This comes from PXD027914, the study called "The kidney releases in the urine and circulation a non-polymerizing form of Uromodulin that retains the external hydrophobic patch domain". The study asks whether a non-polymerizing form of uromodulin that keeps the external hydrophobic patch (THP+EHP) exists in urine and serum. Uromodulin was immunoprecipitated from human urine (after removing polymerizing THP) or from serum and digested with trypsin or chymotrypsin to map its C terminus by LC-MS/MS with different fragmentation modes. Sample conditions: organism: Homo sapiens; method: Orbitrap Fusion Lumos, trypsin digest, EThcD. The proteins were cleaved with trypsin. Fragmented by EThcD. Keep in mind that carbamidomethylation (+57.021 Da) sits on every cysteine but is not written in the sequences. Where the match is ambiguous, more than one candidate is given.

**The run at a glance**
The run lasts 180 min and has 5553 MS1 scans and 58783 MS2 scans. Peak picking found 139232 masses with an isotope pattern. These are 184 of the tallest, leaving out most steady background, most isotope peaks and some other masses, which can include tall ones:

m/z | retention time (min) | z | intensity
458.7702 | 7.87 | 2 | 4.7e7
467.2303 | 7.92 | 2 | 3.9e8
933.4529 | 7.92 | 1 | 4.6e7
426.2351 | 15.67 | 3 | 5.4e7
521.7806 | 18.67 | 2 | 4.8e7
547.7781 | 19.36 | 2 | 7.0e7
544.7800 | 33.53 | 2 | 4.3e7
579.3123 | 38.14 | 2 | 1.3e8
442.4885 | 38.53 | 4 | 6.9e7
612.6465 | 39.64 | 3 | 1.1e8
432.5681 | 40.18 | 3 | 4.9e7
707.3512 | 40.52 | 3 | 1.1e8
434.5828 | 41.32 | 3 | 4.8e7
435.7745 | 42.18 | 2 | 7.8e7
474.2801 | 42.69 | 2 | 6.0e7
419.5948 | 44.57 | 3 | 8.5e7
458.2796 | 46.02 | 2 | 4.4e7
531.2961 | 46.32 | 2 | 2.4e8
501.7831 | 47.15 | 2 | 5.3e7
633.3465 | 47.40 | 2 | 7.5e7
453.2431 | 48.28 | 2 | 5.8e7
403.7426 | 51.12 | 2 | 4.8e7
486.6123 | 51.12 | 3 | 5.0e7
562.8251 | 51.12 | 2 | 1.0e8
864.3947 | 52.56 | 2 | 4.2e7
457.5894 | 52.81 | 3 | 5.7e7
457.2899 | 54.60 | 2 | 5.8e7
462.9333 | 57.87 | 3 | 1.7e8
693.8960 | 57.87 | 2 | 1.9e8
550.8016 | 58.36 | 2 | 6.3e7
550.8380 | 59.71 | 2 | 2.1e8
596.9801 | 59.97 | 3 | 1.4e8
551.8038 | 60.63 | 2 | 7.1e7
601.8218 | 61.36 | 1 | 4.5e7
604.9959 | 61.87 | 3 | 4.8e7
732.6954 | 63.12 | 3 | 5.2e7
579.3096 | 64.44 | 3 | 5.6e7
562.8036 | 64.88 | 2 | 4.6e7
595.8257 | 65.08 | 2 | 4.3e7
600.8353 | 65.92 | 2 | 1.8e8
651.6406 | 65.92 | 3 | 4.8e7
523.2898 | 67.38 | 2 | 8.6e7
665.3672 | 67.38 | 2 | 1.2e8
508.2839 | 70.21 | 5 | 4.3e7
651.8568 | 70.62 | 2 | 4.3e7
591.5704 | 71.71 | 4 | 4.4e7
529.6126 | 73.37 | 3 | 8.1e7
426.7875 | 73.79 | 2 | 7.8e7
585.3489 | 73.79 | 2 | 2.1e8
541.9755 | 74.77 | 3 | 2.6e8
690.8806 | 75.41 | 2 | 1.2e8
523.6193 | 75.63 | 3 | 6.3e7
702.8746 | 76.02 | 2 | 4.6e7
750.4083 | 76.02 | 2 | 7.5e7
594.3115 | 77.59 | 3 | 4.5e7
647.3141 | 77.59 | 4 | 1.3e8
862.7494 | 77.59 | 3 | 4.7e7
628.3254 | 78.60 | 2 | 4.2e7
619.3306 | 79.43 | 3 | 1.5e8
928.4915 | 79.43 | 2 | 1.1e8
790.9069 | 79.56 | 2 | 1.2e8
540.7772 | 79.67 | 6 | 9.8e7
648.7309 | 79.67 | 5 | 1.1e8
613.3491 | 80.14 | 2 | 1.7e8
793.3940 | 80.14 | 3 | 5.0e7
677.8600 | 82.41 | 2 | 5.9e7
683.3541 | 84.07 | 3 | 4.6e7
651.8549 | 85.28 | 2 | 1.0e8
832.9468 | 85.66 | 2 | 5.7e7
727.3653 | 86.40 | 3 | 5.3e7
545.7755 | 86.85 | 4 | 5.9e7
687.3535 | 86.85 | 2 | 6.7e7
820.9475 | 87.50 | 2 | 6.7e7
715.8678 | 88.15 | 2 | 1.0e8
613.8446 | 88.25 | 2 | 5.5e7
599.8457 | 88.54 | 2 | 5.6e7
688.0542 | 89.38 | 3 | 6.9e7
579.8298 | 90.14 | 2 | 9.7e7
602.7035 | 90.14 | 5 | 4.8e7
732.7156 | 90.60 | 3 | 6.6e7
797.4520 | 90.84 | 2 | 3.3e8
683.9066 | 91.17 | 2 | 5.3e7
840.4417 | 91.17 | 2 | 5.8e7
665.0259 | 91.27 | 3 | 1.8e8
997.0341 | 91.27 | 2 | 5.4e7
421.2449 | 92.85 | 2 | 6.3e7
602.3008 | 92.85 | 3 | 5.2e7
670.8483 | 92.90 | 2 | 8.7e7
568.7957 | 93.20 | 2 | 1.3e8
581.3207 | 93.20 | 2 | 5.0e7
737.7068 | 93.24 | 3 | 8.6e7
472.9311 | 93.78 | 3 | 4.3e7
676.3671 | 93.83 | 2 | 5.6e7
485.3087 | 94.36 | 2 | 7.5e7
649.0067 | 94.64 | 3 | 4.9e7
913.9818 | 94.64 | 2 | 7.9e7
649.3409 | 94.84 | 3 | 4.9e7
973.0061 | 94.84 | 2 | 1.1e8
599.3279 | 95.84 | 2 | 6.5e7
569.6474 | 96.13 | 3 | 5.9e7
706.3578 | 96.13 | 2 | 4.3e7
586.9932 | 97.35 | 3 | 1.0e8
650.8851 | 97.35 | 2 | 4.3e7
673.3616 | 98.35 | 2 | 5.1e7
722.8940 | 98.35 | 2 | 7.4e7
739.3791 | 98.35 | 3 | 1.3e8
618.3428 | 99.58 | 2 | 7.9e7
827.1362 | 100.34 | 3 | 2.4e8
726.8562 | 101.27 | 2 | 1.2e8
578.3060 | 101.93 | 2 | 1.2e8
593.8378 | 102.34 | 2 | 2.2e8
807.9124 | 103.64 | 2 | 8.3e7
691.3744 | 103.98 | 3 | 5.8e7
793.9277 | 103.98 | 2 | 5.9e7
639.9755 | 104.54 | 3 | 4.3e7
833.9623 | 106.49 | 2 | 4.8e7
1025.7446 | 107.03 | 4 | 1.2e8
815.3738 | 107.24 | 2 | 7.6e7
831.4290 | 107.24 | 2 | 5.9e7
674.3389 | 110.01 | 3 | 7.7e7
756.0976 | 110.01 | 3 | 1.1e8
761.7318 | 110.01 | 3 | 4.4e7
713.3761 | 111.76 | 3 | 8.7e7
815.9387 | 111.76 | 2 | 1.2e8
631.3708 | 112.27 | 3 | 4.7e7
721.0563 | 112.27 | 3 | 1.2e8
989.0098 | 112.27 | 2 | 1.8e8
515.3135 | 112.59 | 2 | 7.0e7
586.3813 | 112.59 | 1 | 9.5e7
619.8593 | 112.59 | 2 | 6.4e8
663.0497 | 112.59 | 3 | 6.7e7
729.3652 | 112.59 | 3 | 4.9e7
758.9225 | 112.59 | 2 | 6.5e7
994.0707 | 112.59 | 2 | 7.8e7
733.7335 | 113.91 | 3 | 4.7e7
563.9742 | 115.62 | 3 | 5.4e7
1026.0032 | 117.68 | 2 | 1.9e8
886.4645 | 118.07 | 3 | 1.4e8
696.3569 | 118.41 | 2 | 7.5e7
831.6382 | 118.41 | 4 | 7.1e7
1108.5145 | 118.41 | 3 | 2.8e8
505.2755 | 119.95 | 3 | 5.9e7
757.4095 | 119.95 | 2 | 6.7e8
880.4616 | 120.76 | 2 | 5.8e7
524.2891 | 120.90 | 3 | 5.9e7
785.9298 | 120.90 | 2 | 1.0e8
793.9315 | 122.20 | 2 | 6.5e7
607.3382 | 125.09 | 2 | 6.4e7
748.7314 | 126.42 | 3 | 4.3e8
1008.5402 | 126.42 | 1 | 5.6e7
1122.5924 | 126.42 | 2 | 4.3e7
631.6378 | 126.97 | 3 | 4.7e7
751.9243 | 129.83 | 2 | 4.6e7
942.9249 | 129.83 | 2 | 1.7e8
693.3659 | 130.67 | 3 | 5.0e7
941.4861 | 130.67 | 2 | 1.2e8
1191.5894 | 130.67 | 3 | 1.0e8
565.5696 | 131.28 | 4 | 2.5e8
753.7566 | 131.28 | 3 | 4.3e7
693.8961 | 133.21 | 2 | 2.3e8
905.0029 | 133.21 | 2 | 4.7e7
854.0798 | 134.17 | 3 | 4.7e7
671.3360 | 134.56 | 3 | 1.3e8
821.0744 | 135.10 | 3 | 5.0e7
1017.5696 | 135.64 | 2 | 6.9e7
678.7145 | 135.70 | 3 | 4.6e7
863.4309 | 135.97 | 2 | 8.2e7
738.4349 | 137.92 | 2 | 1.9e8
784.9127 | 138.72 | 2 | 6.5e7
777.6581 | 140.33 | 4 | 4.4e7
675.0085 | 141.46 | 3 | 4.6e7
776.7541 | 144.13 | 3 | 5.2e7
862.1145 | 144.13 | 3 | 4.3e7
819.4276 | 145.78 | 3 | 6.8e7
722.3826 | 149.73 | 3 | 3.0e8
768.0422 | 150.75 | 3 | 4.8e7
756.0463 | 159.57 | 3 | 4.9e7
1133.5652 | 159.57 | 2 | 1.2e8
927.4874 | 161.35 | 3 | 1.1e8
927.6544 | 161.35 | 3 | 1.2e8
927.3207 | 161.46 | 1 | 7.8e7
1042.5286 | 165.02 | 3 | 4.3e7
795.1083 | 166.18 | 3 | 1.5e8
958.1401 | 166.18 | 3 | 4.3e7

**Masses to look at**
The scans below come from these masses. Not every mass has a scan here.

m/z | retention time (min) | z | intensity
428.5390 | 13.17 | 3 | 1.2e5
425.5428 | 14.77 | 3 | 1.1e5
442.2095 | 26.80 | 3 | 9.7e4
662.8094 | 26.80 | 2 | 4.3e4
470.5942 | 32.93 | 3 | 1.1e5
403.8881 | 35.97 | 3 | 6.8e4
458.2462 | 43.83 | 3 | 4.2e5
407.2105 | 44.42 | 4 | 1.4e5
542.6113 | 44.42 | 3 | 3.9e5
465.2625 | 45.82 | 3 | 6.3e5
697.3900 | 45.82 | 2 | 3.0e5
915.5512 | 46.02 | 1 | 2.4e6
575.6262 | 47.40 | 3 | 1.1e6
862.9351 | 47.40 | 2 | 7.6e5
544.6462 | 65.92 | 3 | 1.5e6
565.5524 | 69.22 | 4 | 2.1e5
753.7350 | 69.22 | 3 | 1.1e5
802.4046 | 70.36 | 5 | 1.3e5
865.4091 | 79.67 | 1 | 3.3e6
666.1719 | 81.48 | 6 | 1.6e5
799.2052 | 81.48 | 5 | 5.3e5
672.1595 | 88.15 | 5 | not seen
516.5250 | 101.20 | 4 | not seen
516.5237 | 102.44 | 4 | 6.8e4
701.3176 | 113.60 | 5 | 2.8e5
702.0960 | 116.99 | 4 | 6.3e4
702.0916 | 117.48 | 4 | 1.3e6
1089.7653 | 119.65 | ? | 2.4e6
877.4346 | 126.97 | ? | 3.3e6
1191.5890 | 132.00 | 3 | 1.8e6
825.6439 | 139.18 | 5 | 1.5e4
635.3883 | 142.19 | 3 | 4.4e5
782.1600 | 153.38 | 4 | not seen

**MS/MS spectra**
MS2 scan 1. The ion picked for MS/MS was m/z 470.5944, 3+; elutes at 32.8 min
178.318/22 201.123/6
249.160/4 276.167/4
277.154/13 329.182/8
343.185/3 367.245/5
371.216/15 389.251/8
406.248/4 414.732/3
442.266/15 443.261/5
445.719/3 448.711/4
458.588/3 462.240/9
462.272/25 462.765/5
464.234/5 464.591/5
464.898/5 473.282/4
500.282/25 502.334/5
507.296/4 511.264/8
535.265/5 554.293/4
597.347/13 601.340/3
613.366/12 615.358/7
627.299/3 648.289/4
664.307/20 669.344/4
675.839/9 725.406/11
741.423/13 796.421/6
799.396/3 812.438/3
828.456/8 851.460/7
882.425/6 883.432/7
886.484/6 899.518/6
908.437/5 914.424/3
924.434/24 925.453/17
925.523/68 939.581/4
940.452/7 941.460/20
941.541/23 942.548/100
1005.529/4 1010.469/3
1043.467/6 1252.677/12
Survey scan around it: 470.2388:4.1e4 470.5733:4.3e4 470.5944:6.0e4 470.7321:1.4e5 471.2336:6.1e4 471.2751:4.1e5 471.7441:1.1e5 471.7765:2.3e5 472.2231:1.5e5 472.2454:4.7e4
Leading candidate: KLM[+15.9949]TTTSELITR, 99%
Fragment ions:
ion	m/z
y2	276.17
y3	389.25
y4	502.33
z5	615.36
z9	1005.53
b8	908.44
b9^2+	511.26
c3	406.25
c4	507.30
c7	796.42
c11	1252.68
y5-H2O	613.37
b8-H2O^2+	445.72
precursor-H2O^3+	464.59

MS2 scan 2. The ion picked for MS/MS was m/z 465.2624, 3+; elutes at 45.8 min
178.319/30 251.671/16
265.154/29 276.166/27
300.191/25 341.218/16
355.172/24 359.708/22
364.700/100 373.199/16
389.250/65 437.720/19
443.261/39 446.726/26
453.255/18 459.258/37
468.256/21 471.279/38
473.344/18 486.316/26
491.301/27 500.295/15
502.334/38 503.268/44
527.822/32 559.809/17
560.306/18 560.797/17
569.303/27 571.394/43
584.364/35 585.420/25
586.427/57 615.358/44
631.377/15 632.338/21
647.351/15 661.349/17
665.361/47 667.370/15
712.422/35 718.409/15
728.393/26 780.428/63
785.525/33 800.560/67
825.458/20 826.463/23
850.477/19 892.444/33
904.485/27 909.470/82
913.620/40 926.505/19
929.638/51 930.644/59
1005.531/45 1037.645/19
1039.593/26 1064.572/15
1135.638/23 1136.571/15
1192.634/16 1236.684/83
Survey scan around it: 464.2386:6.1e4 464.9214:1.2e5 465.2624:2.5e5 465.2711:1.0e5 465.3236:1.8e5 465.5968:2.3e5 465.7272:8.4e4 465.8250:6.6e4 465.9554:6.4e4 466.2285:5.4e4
Relative to scan 1, this peptide measures about 16.00 Da lighter. Recurring here: that scan's y2, y3, y4 and z5. Moved by the same mass, divided by the ion's charge: that scan's b8 to 892.44, b9^2+ to 503.27, c4 to 491.30, c7 to 780.43, c11 to 1236.68.
Leading candidate: KLMTTTSELITR, 99%
Fragment ions:
ion	m/z
y2	276.17
y3	389.25
y4	502.33
y4^2+	251.67
y5	631.38
y6	718.41
y6^2+	359.71
z4	486.32
z5	615.36
z8	904.49
z10	1136.57
b8	892.44
b8^2+	446.73
b9	1005.53
b9^2+	503.27
b10^2+	559.81
c4	491.30
c7	780.43
c8	909.47
c10	1135.64
c11	1236.68
b7-H2O^2+	373.20
b8-H2O^2+	437.72
precursor-H2O^3+	459.26
b10^2+ iso1	560.31

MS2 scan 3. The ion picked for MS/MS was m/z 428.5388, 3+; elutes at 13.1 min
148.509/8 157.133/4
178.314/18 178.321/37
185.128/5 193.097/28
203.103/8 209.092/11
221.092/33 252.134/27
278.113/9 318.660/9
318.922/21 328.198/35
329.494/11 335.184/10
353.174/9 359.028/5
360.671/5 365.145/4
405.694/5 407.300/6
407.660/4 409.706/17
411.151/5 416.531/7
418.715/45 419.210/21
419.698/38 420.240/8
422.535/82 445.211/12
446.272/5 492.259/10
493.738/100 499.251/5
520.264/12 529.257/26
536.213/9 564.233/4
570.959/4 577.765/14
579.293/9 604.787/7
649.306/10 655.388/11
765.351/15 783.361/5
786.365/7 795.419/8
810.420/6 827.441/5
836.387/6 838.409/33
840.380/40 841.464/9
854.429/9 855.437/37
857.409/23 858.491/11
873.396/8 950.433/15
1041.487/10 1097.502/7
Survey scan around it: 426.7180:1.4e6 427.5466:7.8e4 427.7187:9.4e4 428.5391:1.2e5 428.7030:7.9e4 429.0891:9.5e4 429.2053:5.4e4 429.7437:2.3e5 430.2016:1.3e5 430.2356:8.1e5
Leading candidate: EPAPSHEANFGK, 99%
Fragment ions:
ion	m/z
y8^2+	445.21
y9^2+	493.74
y9^3+	329.49
y10^2+	529.26
y10^3+	353.17
z3	335.18
z5	520.26
z6	649.31
z7	786.37
z8	873.40
z10	1041.49
c5	499.25
c6^2+	318.66
c7	765.35
c8	836.39
c9	950.43
c10	1097.50
c11^2+	577.77
b2-H2O	209.09
precursor-H2O^3+	422.54

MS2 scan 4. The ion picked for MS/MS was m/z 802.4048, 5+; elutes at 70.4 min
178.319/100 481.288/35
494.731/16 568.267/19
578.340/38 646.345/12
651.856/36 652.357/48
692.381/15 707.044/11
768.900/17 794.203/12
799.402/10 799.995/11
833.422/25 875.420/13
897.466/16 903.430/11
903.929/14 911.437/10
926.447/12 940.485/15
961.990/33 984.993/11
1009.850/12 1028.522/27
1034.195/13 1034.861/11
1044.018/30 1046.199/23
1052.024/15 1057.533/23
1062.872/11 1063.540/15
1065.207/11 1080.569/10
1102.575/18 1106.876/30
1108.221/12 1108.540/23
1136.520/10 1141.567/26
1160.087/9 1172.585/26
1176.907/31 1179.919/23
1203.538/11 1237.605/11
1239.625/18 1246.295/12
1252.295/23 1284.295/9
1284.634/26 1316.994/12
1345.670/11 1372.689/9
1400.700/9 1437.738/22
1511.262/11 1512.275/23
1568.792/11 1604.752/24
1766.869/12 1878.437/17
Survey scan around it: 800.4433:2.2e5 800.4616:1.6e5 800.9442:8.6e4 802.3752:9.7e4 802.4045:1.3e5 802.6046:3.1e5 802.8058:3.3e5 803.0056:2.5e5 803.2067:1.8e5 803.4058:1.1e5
Leading candidate: HTKPNPM[+15.9949]SGVQGGIVEKEAPLDASNVAIFNGETNKADR, 90%
Fragment ions:
ion	m/z
y17^2+	911.44
y20^2+	1052.02
y31^3+	1062.87
z9^2+	494.73
z10^2+	568.27
z17^2+	903.43
z20^2+	1044.02
z21^2+	1108.54
z22^2+	1172.59
z30^3+	1028.52
z31^3+	1057.53
z34^3+	1176.91
b27^2+	1372.69
c4	481.29
c6	692.38
c8	926.45
c14	1437.74
c15^2+	768.90
c17^2+	897.47
c18^2+	961.99
c21^2+	1102.58
c22^2+	1160.09
c26^2+	1345.67
c29^2+	1511.26
c33^3+	1141.57
c37^3+	1284.30
z8+H	875.42
z17^2+ iso1	903.93
c37^3+ iso1	1284.63

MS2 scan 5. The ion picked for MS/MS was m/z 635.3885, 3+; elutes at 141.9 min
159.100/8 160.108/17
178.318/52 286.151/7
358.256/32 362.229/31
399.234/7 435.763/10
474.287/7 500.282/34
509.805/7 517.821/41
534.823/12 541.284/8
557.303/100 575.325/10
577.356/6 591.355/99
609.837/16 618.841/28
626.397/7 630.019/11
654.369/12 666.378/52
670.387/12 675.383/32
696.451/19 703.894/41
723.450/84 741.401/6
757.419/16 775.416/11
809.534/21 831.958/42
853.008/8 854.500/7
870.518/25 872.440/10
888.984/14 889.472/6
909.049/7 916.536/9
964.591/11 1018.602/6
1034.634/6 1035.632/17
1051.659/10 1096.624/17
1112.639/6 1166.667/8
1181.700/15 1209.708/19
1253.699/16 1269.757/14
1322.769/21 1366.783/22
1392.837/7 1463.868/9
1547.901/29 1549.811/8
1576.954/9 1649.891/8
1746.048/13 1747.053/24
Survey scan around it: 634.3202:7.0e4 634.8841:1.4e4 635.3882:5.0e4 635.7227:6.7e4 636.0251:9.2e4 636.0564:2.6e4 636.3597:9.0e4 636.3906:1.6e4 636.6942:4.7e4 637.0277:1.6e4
Leading candidate: ALRQPLLEIFPPALLGR, 99%
Fragment ions:
ion	m/z
y6	626.40
y7	723.45
y7^2+	362.23
y8	870.52
y8^2+	435.76
y10	1112.64
z1	159.10
z8	854.50
z10	1096.62
z11	1209.71
z14	1547.90
z16^2+	909.05
b9	1034.63
b9^2+	517.82
b10	1181.70
b10^2+	591.36
c3	358.26
c6	696.45
c7	809.53
c9	1051.66
c12	1392.84
c13	1463.87
c14	1576.95
c16	1747.05
c16-H	1746.05
Probable second peptide in the scan: GGLLALTHALAMSLGPEVR, charge 3, m/z 636.03; its peaks: y4 500.28, y5 557.30, y6 670.39, y7 757.42, b11 1018.60

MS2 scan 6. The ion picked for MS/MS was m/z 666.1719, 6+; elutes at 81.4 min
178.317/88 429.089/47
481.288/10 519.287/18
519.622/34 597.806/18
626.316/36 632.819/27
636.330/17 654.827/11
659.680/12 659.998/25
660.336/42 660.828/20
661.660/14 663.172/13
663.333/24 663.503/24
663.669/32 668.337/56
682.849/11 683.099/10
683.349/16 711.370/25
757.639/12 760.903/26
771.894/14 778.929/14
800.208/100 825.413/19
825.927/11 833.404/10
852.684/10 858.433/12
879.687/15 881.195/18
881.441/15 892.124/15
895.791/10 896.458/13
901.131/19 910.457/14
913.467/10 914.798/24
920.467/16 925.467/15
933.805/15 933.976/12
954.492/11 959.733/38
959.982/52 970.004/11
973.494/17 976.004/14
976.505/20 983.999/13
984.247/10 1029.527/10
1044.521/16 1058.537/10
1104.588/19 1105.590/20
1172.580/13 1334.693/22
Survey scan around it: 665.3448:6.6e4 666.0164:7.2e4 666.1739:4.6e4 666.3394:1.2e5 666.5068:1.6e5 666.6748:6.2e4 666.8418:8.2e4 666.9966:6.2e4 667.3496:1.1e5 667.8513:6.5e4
Compared with scan 4, the neutral mass is about 16.00 Da lighter. Shared peaks include that scan's c4 and z22^2+. Shifted by that mass, divided by the ion's charge: scan 4's c8 to 910.46, c15^2+ to 760.90.
Leading candidate: HTKPNPMSGVQGGIVEKEAPLDASNVAIFNGETNKADR, 90%
Fragment ions:
ion	m/z
y7	833.40
y11^2+	632.82
y12^2+	668.34
y25^3+	901.13
z22^2+	1172.58
z25^3+	895.79
z26^3+	914.80
z27^3+	933.81
b20^2+	1029.53
c4	481.29
c8	910.46
c11^2+	597.81
c12^2+	626.32
c13^2+	654.83
c14^2+	711.37
c15^2+	760.90
c18^3+	636.33
c26^3+	892.12
precursor-H2O^6+	663.17
precursor-NH3^6+	663.33
precursor-NH3^6+ iso1	663.50
precursor-NH3^6+ iso2	663.67

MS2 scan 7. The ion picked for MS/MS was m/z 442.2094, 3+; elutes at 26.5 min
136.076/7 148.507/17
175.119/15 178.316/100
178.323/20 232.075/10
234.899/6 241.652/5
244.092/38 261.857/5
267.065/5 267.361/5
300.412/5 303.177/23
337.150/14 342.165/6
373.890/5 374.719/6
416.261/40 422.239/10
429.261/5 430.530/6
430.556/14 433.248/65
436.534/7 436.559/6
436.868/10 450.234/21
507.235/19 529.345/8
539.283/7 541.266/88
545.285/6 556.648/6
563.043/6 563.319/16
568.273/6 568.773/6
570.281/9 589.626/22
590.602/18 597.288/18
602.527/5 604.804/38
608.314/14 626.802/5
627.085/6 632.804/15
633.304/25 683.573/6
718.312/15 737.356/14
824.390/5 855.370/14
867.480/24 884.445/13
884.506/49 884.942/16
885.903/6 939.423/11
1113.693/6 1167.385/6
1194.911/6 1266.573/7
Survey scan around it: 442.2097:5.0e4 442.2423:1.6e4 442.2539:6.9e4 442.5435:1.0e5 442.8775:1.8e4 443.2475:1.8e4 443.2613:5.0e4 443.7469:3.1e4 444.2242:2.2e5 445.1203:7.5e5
Leading candidate: DQPIHESDLRD, 99%
Fragment ions:
ion	m/z
y9^2+	541.27
z6	718.31
z7	855.37
z10^2+	597.29
b2	244.09
c5	608.31
c6	737.36
c7	824.39
c8	939.42
c10^2+	604.80
precursor-NH3^3+	436.53
precursor-NH3^3+ iso1	436.87

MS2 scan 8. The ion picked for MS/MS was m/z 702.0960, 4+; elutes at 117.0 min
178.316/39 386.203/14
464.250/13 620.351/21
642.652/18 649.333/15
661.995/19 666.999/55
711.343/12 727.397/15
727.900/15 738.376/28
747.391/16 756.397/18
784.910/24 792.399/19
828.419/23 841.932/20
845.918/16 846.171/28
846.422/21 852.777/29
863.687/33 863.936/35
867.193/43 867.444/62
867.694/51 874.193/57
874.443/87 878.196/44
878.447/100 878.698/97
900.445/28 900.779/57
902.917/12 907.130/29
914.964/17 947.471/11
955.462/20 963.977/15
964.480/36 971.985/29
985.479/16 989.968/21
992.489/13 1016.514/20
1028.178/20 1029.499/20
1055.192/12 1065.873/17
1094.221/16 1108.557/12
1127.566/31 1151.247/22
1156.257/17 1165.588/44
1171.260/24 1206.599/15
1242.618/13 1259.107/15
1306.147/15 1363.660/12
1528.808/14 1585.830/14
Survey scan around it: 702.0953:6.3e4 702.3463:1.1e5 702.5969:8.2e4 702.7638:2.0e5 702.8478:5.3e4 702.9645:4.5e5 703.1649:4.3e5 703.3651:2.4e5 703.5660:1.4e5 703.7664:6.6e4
Leading candidate: CLEPSLLTADEREWFNAYHAQVR, 60%
Fragment ions:
ion	m/z
z7	828.42
z14^2+	902.92
c16^2+	989.97

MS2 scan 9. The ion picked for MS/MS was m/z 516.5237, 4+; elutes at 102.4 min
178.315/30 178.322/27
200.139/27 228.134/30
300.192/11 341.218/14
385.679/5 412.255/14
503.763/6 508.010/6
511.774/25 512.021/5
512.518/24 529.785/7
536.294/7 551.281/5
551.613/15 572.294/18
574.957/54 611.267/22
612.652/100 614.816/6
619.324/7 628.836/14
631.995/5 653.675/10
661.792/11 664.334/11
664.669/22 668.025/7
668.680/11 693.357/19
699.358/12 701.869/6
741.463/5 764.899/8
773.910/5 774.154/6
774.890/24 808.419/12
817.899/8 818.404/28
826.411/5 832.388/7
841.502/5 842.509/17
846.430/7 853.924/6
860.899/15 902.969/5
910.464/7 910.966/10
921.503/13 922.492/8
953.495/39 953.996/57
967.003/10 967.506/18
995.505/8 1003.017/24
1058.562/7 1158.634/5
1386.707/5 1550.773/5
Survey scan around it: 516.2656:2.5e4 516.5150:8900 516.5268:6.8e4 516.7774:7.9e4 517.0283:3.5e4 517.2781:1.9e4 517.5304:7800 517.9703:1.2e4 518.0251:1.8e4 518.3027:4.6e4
Leading candidate: NLLASYEIHVAHYYLTR, 99%
Fragment ions:
ion	m/z
y8^2+	511.77
y13^2+	826.41
y13^3+	551.28
y14^3+	574.96
y15^3+	612.65
z4	536.29
z5	699.36
z8^2+	503.76
z9^2+	572.29
z10^2+	628.84
z11^2+	693.36
z12^2+	774.89
z13^2+	818.40
z14^2+	853.92
z15^2+	910.46
z16^2+	967.00
b2	228.13
b3	341.22
b4	412.26
c7	808.42
c8	921.50
c9	1058.56
c9^2+	529.79
c13^2+	764.90
c14^2+	846.43
c15^2+	902.97
c16^2+	953.50
y13-NH3^2+	817.90
z11+H	1386.71
a2	200.14
precursor-H2O^4+	512.02
z15^2+ iso1	910.97
c16^2+ iso1	954.00
z16^2+ iso1	967.51

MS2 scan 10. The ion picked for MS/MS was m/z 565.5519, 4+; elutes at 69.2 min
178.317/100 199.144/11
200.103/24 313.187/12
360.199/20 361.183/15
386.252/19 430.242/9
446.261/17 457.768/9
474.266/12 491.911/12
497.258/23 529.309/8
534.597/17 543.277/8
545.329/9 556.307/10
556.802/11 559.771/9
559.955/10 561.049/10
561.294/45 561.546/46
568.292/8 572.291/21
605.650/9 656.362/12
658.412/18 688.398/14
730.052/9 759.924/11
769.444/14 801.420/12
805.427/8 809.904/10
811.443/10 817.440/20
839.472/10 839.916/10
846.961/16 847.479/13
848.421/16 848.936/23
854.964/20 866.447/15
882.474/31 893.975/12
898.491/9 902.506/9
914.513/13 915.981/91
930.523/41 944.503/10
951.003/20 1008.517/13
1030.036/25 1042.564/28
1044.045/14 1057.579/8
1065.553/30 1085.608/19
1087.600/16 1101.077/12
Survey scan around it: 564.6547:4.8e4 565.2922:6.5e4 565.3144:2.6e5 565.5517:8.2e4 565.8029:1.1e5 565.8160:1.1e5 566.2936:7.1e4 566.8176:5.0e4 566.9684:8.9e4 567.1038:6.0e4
Leading candidate: RADHAVPQDQINQQLVDLAK, 99%
Fragment ions:
ion	m/z
y4	446.26
y5	545.33
y6	658.41
y8^2+	457.77
y14^2+	805.43
y15^2+	854.96
z4	430.24
z5	529.31
z15^2+	846.96
z16^2+	882.47
z17^2+	951.00
z18^2+	1008.52
b10^2+	559.77
b13^3+	491.91
b14^3+	534.60
b15^3+	572.29
c3	360.20
c4	497.26
c5	568.29
c14^2+	809.90
c15^2+	866.45
c16^2+	915.98
c18^2+	1030.04
c19^2+	1065.55
y7-NH3	769.44
b15-H2O^2+	848.94
precursor-H2O^4+	561.05
precursor-NH3^4+	561.29
precursor-NH3^4+ iso1	561.55
Probable second peptide in the scan: AQIETLLEGR, charge 2, m/z 565.31; its peaks: b2 200.10, b3 313.19, y3 361.18, y4 474.27, b5 543.28, b6 656.36, y6 688.40, y7 817.44, b8 898.49, y8 930.52

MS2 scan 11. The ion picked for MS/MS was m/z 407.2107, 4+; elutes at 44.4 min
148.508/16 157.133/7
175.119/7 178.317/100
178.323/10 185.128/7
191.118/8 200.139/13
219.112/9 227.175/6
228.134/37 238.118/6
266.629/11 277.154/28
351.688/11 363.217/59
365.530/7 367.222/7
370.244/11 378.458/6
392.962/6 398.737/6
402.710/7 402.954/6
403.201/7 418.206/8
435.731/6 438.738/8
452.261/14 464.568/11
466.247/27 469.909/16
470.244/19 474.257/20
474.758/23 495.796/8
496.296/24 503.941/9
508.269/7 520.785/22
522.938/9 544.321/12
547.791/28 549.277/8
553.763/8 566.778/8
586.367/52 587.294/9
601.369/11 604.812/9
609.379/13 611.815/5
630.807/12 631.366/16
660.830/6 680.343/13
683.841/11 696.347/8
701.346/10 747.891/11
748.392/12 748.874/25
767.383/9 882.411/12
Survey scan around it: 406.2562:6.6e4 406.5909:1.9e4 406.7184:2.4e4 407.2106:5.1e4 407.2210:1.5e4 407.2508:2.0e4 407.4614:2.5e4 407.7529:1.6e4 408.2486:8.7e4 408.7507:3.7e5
Leading candidate: AFAQGGFADLHQVHK, 99%
Fragment ions:
ion	m/z
y7^2+	438.74
y8^2+	474.26
y9^2+	547.79
y9^3+	365.53
y11^2+	604.81
y13^3+	469.91
z3	367.22
z8^2+	466.25
z12^2+	660.83
z13^3+	464.57
b2	219.11
b4	418.21
c6	549.28
c7	696.35
c8	767.38
c9	882.41
c11^2+	566.78
c12^2+	630.81
c13^2+	680.34
c14^2+	748.87
a2	191.12
precursor-H2O^4+	402.71
precursor-NH3^4+	402.95
y13^3+ iso1	470.24
y8^2+ iso1	474.76

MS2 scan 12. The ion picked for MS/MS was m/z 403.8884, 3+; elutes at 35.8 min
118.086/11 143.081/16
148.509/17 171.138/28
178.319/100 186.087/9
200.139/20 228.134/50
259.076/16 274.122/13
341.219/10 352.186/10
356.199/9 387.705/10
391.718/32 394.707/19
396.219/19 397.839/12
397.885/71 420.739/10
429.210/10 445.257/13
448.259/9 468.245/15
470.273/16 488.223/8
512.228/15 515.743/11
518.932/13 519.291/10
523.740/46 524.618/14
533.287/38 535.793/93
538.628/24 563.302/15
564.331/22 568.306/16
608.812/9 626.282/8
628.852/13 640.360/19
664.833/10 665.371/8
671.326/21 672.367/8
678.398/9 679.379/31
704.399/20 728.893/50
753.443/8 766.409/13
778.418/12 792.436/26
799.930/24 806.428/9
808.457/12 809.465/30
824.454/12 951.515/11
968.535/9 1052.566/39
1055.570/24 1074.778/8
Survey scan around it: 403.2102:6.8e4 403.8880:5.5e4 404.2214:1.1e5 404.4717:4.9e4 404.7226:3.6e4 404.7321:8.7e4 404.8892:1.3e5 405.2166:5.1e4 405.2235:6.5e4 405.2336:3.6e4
Leading candidate: QWLAGHLQTR, 65%
Fragment ions:
ion	m/z
y6^2+	356.20
y7^2+	391.72
y8^2+	448.26
z7	766.41
z9^2+	533.29
b7	806.43
c3	445.26
c8	951.52
c9	1052.57
precursor-H2O^3+	397.89

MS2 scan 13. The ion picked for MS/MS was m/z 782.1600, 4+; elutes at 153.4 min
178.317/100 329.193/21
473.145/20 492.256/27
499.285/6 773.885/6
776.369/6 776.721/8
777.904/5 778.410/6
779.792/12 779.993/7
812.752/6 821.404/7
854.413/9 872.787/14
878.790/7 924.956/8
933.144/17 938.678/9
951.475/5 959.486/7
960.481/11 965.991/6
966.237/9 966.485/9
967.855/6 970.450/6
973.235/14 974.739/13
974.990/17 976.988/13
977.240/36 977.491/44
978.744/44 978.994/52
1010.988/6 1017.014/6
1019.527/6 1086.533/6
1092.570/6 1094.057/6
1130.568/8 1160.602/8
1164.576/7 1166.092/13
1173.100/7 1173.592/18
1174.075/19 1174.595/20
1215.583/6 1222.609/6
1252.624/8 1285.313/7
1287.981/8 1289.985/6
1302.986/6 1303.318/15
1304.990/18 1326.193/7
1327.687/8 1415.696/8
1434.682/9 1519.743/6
Leading candidate: VGSGGVM[+15.9949]LPNHAPLVIAEQFGTLESLYPGR, 60%
Fragment ions:
ion	m/z
y3	329.19
y4	492.26
y10	1092.57
z9	1019.53
c26^2+	1326.19
y11-NH3	1222.61
b13-H2O	1215.58
b25-NH3^2+	1252.62
precursor-NH3^4+	777.90

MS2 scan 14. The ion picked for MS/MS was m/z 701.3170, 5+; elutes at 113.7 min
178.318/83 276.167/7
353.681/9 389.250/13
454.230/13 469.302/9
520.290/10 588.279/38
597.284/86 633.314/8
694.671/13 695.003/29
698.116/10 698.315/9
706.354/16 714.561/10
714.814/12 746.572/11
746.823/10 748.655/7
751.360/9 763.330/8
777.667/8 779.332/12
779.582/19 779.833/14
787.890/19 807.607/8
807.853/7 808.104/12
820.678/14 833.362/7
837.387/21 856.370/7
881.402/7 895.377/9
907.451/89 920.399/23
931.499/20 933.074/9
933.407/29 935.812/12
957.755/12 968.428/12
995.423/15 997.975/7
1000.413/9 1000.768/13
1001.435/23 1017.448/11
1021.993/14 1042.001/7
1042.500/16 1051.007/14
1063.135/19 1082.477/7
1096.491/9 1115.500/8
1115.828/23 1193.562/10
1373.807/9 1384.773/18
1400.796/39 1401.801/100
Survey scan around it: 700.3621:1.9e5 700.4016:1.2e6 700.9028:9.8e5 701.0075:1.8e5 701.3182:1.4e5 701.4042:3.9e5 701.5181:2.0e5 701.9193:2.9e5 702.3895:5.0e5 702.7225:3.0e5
Leading candidate: SGGVHFDYDEESGKWQCDKSEELLGEMLTR, 90%
Fragment ions:
ion	m/z
y2	276.17
y3	389.25
y4	520.29
y6	706.35
y6^2+	353.68
y16^2+	997.98
z5	633.31
b23^3+	895.38
b24^3+	933.07
c9	995.42
c14^2+	763.33
c15^2+	856.37
c16^2+	920.40
c17^2+	1000.41
c25^3+	957.76
c26^3+	1000.77
c29^3+	1115.83
c5-H	454.23

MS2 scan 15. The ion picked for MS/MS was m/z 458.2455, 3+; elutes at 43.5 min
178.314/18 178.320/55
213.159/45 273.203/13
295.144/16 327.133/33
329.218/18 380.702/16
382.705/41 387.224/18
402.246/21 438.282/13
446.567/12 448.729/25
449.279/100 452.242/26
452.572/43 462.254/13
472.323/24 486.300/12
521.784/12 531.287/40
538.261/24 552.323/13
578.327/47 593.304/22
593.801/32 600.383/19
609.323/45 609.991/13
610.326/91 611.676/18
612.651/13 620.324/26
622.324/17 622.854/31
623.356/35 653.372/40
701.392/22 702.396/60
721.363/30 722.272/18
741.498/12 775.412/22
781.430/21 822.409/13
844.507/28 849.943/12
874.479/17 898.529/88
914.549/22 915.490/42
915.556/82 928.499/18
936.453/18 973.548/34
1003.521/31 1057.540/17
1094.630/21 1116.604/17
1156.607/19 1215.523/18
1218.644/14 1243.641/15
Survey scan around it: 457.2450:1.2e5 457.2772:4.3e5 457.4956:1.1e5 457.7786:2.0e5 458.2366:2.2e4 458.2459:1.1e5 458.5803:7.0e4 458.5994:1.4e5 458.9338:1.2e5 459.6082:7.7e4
Leading candidate: AVHINTQFEVSK, 99%
Fragment ions:
ion	m/z
y4	462.25
y5	609.32
z5	593.30
z6	721.36
z7	822.41
z8	936.45
z10^2+	593.80
b7^2+	382.71
c4	438.28
c5	552.32
c6	653.37
c7	781.43
c8	928.50
c9	1057.54
c10	1156.61
c11	1243.64
c11^2+	622.32
precursor-H2O^3+	452.24
precursor-NH3^3+	452.57

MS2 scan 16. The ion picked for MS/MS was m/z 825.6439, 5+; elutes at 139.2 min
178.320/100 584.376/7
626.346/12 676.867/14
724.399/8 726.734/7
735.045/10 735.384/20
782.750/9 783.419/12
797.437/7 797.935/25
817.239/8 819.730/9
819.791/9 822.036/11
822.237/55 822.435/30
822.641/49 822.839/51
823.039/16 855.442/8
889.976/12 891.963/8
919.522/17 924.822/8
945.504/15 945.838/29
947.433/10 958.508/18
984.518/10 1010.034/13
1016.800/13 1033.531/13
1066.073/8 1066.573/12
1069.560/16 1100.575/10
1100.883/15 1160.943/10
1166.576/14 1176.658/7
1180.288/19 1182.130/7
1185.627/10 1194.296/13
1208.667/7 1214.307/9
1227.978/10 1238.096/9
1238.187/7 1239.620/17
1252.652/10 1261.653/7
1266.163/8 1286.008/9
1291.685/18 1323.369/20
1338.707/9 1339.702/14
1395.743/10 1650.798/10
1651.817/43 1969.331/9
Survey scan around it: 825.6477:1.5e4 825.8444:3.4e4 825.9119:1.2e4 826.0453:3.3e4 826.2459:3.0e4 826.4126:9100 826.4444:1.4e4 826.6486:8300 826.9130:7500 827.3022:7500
Leading candidate: AVAIDTFALEKDRFDSPLTAIANAQLTPHIAGNTTTAIR, 90%
Fragment ions:
ion	m/z
y12^2+	626.35
y13^2+	676.87
y15^2+	797.44
y17^2+	889.98
z24^2+	1208.67
z26^2+	1339.70
z27^3+	945.50
z30^3+	1069.56
b22^3+	782.75
b24^2+	1266.16
b26^3+	924.82
b27^3+	958.51
c9	919.52
c11	1176.66
c12	1291.69
c13^2+	724.40
c14^2+	797.94
c15^2+	855.44
c22^2+	1182.13
c25^2+	1338.71
c34^3+	1194.30
c35^3+	1227.98
c36^3+	1261.65
precursor-H2O^5+	822.04
precursor-NH3^5+	822.24
precursor-NH3^5+ iso1	822.44
precursor-NH3^5+ iso2	822.64
precursor-NH3^5+ iso3	822.84
z27^3+ iso1	945.84

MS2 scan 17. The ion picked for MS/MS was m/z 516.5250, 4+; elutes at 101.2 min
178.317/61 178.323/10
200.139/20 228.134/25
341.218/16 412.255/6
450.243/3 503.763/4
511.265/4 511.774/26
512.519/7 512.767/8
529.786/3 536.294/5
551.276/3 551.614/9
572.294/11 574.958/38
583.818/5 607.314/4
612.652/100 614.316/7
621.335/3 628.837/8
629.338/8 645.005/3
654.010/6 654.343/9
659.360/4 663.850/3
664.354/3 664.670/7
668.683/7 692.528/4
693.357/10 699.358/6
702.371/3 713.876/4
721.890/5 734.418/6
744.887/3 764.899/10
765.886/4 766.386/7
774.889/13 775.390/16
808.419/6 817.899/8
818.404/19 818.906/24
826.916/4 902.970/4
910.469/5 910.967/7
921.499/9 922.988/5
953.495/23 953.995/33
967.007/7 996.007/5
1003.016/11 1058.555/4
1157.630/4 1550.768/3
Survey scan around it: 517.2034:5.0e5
Same precursor as scan 9. Shared peaks include that scan's z8^2+, z9^2+, z10^2+, z11^2+, z12^2+, z13^2+, z15^2+ and z16^2+.
Leading candidate: NLLASYEIHVAHYYLTR, 99%
Fragment ions:
ion	m/z
y8^2+	511.77
y13^3+	551.28
y14^3+	574.96
y15^3+	612.65
z4	536.29
z5	699.36
z8^2+	503.76
z9^2+	572.29
z10^2+	628.84
z11^2+	693.36
z12^2+	774.89
z13^2+	818.40
z15^2+	910.47
z15^3+	607.31
z16^2+	967.01
z16^3+	645.01
b2	228.13
b3	341.22
b4	412.26
b12^3+	450.24
c7	808.42
c8	921.50
c9	1058.56
c9^2+	529.79
c10	1157.63
c13^2+	764.90
c15^2+	902.97
c16^2+	953.50
y13-NH3^2+	817.90
a2	200.14
z10^2+ iso1	629.34
z12^2+ iso1	775.39
z13^2+ iso1	818.91
z15^2+ iso1	910.97
c16^2+ iso1	954.00

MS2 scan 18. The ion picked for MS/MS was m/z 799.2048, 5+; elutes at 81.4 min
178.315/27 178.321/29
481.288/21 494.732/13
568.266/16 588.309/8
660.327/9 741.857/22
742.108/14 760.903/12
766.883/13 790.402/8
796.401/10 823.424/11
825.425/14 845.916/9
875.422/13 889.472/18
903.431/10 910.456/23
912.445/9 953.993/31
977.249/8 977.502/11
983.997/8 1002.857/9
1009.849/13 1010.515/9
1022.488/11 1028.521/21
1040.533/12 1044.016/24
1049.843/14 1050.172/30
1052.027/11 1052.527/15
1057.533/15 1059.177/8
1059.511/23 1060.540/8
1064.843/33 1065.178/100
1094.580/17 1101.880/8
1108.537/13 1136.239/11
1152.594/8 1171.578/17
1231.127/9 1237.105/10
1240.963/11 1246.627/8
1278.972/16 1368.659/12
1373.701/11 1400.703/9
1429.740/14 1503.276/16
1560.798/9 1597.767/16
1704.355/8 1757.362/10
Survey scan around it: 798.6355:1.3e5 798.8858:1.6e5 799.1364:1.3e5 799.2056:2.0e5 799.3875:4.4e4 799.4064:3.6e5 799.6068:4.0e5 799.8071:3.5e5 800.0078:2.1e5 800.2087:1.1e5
Same neutral mass as scan 6, in a different charge state and at about the same time. Shared peaks include that scan's c4, c8 and c15^2+.
Leading candidate: HTKPNPMSGVQGGIVEKEAPLDASNVAIFNGETNKADR, 90%
Fragment ions:
ion	m/z
y20^2+	1052.03
z9^2+	494.73
z10^2+	568.27
z12^2+	660.33
z14^2+	766.88
z16^2+	845.92
z17^2+	903.43
z20^2+	1044.02
z21^2+	1108.54
z23^2+	1237.11
z30^3+	1028.52
z31^3+	1057.53
z34^3+	1171.58
z36^3+	1246.63
c4	481.29
c7	823.42
c8	910.46
c15^2+	760.90
c16^2+	825.43
c17^2+	889.47
c18^2+	953.99
c21^2+	1094.58
c24^2+	1231.13
c28^2+	1429.74
c29^2+	1503.28
c30^3+	1040.53
c33^3+	1136.24
c37^3+	1278.97
z5+H	588.31
b8-H2O	875.42
y20^2+ iso1	1052.53

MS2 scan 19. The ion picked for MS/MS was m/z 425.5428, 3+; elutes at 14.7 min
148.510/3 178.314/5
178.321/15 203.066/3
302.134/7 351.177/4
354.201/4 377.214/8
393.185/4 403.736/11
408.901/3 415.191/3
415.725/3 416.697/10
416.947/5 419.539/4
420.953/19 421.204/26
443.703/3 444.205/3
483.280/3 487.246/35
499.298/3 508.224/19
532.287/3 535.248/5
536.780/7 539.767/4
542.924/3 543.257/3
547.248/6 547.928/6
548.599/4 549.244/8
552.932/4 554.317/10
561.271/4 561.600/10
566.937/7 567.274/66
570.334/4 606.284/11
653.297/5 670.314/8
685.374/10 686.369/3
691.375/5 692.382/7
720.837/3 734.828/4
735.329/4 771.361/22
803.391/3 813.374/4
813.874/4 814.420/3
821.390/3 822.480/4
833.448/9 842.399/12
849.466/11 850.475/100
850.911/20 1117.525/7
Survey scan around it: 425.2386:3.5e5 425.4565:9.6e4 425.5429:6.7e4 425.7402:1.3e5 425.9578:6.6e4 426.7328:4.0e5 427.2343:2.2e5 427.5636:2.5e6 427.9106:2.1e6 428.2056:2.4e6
Leading candidate: SDVPGAHTYATR, 90%
Fragment ions:
ion	m/z
y9^2+	487.25
y10^2+	536.78
z7	803.39
b2	203.07
b3	302.13
c11	1117.53
precursor-H2O^3+	419.54

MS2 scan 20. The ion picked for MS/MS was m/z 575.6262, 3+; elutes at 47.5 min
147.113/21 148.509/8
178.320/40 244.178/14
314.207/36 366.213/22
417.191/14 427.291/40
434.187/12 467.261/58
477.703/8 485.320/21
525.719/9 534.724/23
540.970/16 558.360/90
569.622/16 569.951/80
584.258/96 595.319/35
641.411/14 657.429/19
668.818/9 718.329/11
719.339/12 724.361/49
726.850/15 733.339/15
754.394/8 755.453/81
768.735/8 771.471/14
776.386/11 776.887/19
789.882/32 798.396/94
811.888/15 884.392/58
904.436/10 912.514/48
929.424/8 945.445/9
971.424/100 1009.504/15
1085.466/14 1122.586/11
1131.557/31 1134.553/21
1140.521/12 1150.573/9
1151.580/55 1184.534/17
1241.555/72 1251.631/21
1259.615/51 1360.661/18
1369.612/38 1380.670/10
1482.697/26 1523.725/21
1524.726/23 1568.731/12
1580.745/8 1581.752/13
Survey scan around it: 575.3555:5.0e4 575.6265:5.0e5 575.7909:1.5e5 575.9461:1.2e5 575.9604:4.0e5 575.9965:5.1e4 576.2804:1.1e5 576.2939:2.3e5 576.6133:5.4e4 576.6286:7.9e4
Leading candidate: KGYTQECSNVGQLLK, 99%
Fragment ions:
ion	m/z
y1	147.11
y5	558.36
y6	657.43
y7	771.47
z2	244.18
z4	485.32
z6	641.41
z7	755.45
z10	1131.56
z11	1259.62
z12	1360.66
z13	1523.73
z14	1580.75
b7^2+	434.19
b8^2+	477.70
b9^2+	534.72
b10^2+	584.26
b13^2+	733.34
b14^2+	789.88
c3	366.21
c4	467.26
c5	595.32
c6	724.36
c7	884.39
c8	971.42
c9	1085.47
c10	1184.53
c11	1241.56
c12	1369.61
c13	1482.70
c14^2+	798.40
z13+H	1524.73
z14+H	1581.75
b9-H2O^2+	525.72
precursor-H2O^3+	569.62
precursor-NH3^3+	569.95

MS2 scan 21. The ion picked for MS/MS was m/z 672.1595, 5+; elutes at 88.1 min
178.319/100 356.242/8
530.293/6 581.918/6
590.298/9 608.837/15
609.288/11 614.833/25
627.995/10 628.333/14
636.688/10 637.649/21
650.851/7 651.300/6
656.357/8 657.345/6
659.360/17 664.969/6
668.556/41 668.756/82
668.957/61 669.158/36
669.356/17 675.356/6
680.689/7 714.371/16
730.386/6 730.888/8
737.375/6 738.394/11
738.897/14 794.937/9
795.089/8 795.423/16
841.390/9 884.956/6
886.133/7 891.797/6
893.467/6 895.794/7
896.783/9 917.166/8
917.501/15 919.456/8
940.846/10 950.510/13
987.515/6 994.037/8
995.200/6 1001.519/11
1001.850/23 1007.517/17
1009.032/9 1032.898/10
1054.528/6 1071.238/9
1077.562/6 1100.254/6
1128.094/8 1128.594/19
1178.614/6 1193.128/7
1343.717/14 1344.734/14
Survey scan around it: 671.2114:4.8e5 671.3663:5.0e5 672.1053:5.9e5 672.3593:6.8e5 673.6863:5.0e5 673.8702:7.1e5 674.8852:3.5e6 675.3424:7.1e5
Leading candidate: EDIYARPLHPYTQALLSATPTIHPDPSKPK, 99%
Fragment ions:
ion	m/z
y11^2+	608.84
y12^2+	659.36
y14^2+	738.39
y15^2+	794.94
y15^3+	530.29
z3	356.24
z14^2+	730.39
z22^3+	795.09
z25^3+	917.17
z26^3+	940.85
z27^3+	995.20
z28^3+	1032.90
z29^3+	1071.24
b15^2+	884.96
b16^3+	628.00
b18^3+	680.69
b19^3+	714.37
c5	609.29
c12^2+	737.38
c15^2+	893.47
c20^2+	1128.09
c21^2+	1178.61
c27^3+	1001.52
y12-NH3^2+	650.85
z6+H	656.36
precursor-H2O^5+	668.56
precursor-NH3^5+	668.76
b16^3+ iso1	628.33
precursor-NH3^5+ iso1	668.96
precursor-NH3^5+ iso2	669.16
precursor-NH3^5+ iso3	669.36
z14^2+ iso1	730.89
y14^2+ iso1	738.90
z22^3+ iso1	795.42
z25^3+ iso1	917.50
c27^3+ iso1	1001.85
c20^2+ iso1	1128.59

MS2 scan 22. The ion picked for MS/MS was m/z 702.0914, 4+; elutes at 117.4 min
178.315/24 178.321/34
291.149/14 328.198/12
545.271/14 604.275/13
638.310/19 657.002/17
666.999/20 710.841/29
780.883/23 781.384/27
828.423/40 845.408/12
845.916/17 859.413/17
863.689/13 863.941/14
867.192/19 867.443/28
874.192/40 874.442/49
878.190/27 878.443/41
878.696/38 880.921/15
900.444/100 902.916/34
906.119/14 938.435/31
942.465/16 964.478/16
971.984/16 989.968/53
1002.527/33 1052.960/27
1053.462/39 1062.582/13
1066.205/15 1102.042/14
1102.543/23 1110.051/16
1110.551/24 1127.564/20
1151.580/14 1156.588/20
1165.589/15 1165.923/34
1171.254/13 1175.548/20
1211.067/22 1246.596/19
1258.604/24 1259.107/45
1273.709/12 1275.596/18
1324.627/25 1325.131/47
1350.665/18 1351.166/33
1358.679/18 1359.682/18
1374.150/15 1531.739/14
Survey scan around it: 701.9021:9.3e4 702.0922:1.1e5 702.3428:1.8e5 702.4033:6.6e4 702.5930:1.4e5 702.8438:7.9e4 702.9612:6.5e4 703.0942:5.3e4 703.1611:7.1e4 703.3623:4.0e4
Leading candidate: CLEPSLLTADEREWFNAYHAQVR, 99%
Fragment ions:
ion	m/z
y11^2+	710.84
y18^2+	1110.05
z7	828.42
z8	942.47
z9^2+	545.27
z10^2+	638.31
z12^2+	780.88
z13^2+	845.41
z14^2+	902.92
z15^2+	938.44
z18^2+	1102.04
z21^2+	1258.60
c2	291.15
c5	604.28
c9	1002.53
c11	1246.60
c13	1531.74
c14^2+	859.41
c16^2+	989.97
c19^2+	1175.55
c20^2+	1211.07
c22^2+	1324.63
z12^2+ iso1	781.38
z13^2+ iso1	845.92
z18^2+ iso1	1102.54
y18^2+ iso1	1110.55
z21^2+ iso1	1259.11
c22^2+ iso1	1325.13

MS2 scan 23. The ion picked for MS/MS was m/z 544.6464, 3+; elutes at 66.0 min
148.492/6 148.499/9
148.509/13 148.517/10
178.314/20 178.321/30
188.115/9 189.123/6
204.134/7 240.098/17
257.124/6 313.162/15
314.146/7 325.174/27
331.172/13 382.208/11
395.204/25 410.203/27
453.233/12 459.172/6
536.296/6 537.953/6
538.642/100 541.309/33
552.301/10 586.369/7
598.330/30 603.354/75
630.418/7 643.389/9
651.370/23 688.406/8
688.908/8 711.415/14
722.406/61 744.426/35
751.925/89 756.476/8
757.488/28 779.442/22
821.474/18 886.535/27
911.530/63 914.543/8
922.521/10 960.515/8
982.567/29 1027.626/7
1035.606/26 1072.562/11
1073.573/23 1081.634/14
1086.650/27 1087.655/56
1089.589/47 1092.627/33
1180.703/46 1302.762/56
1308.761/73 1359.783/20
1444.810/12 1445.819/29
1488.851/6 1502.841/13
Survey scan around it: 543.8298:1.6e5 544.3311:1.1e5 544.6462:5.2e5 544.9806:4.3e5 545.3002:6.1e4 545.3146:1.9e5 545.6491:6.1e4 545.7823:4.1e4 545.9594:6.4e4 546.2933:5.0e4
Leading candidate: QQGIPGLTVAVVQHGK, 99%
Fragment ions:
ion	m/z
y2	204.13
y12^2+	603.35
y14^2+	688.41
z2	188.12
z3	325.17
z4	453.23
z5	552.30
z6	651.37
z7	722.41
z8	821.47
z9	922.52
z10	1035.61
z11	1092.63
z13	1302.76
z14	1359.78
z15^2+	744.43
b2	257.12
b3	314.15
c3	331.17
c5	541.31
c6	598.33
c7	711.42
c9	911.53
c10	982.57
c11	1081.63
c12	1180.70
c13	1308.76
c14	1445.82
c15	1502.84
c15^2+	751.93
z2+H	189.12
z15+H	1488.85
b2-NH3	240.10
b4-NH3	410.20
c14-H	1444.81
precursor-H2O^3+	538.64
y14^2+ iso1	688.91

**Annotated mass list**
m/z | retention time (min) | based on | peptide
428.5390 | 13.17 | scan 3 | EPAPSHEANFGK
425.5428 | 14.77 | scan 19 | SDVPGAHTYATR
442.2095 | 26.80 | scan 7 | DQPIHESDLRD
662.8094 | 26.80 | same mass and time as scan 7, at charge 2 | DQPIHESDLRD
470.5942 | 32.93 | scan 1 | KLM[+15.9949]TTTSELITR
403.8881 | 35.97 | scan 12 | QWLAGHLQTR (uncertain)
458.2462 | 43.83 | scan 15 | AVHINTQFEVSK
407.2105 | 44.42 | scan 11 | AFAQGGFADLHQVHK
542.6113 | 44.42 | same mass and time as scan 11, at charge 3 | AFAQGGFADLHQVHK
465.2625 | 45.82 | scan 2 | KLMTTTSELITR
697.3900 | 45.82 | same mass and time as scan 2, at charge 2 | KLMTTTSELITR
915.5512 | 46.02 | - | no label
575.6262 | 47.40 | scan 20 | KGYTQECSNVGQLLK
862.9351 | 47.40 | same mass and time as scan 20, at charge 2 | KGYTQECSNVGQLLK
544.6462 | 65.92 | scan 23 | QQGIPGLTVAVVQHGK
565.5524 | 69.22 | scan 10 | RADHAVPQDQINQQLVDLAK
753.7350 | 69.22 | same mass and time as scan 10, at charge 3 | RADHAVPQDQINQQLVDLAK
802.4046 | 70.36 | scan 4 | HTKPNPM[+15.9949]SGVQGGIVEKEAPLDASNVAIFNGETNKADR
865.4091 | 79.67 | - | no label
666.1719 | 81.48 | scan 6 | HTKPNPMSGVQGGIVEKEAPLDASNVAIFNGETNKADR
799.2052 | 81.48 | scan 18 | HTKPNPMSGVQGGIVEKEAPLDASNVAIFNGETNKADR
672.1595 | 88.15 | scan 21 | EDIYARPLHPYTQALLSATPTIHPDPSKPK
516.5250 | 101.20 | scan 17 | NLLASYEIHVAHYYLTR
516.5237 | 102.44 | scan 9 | NLLASYEIHVAHYYLTR
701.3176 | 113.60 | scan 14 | SGGVHFDYDEESGKWQCDKSEELLGEMLTR
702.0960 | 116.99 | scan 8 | CLEPSLLTADEREWFNAYHAQVR (uncertain)
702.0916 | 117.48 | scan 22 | CLEPSLLTADEREWFNAYHAQVR
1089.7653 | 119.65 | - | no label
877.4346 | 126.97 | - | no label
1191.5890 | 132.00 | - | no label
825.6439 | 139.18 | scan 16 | AVAIDTFALEKDRFDSPLTAIANAQLTPHIAGNTTTAIR
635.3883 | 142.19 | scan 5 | ALRQPLLEIFPPALLGR
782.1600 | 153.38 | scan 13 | VGSGGVM[+15.9949]LPNHAPLVIAEQFGTLESLYPGR (uncertain)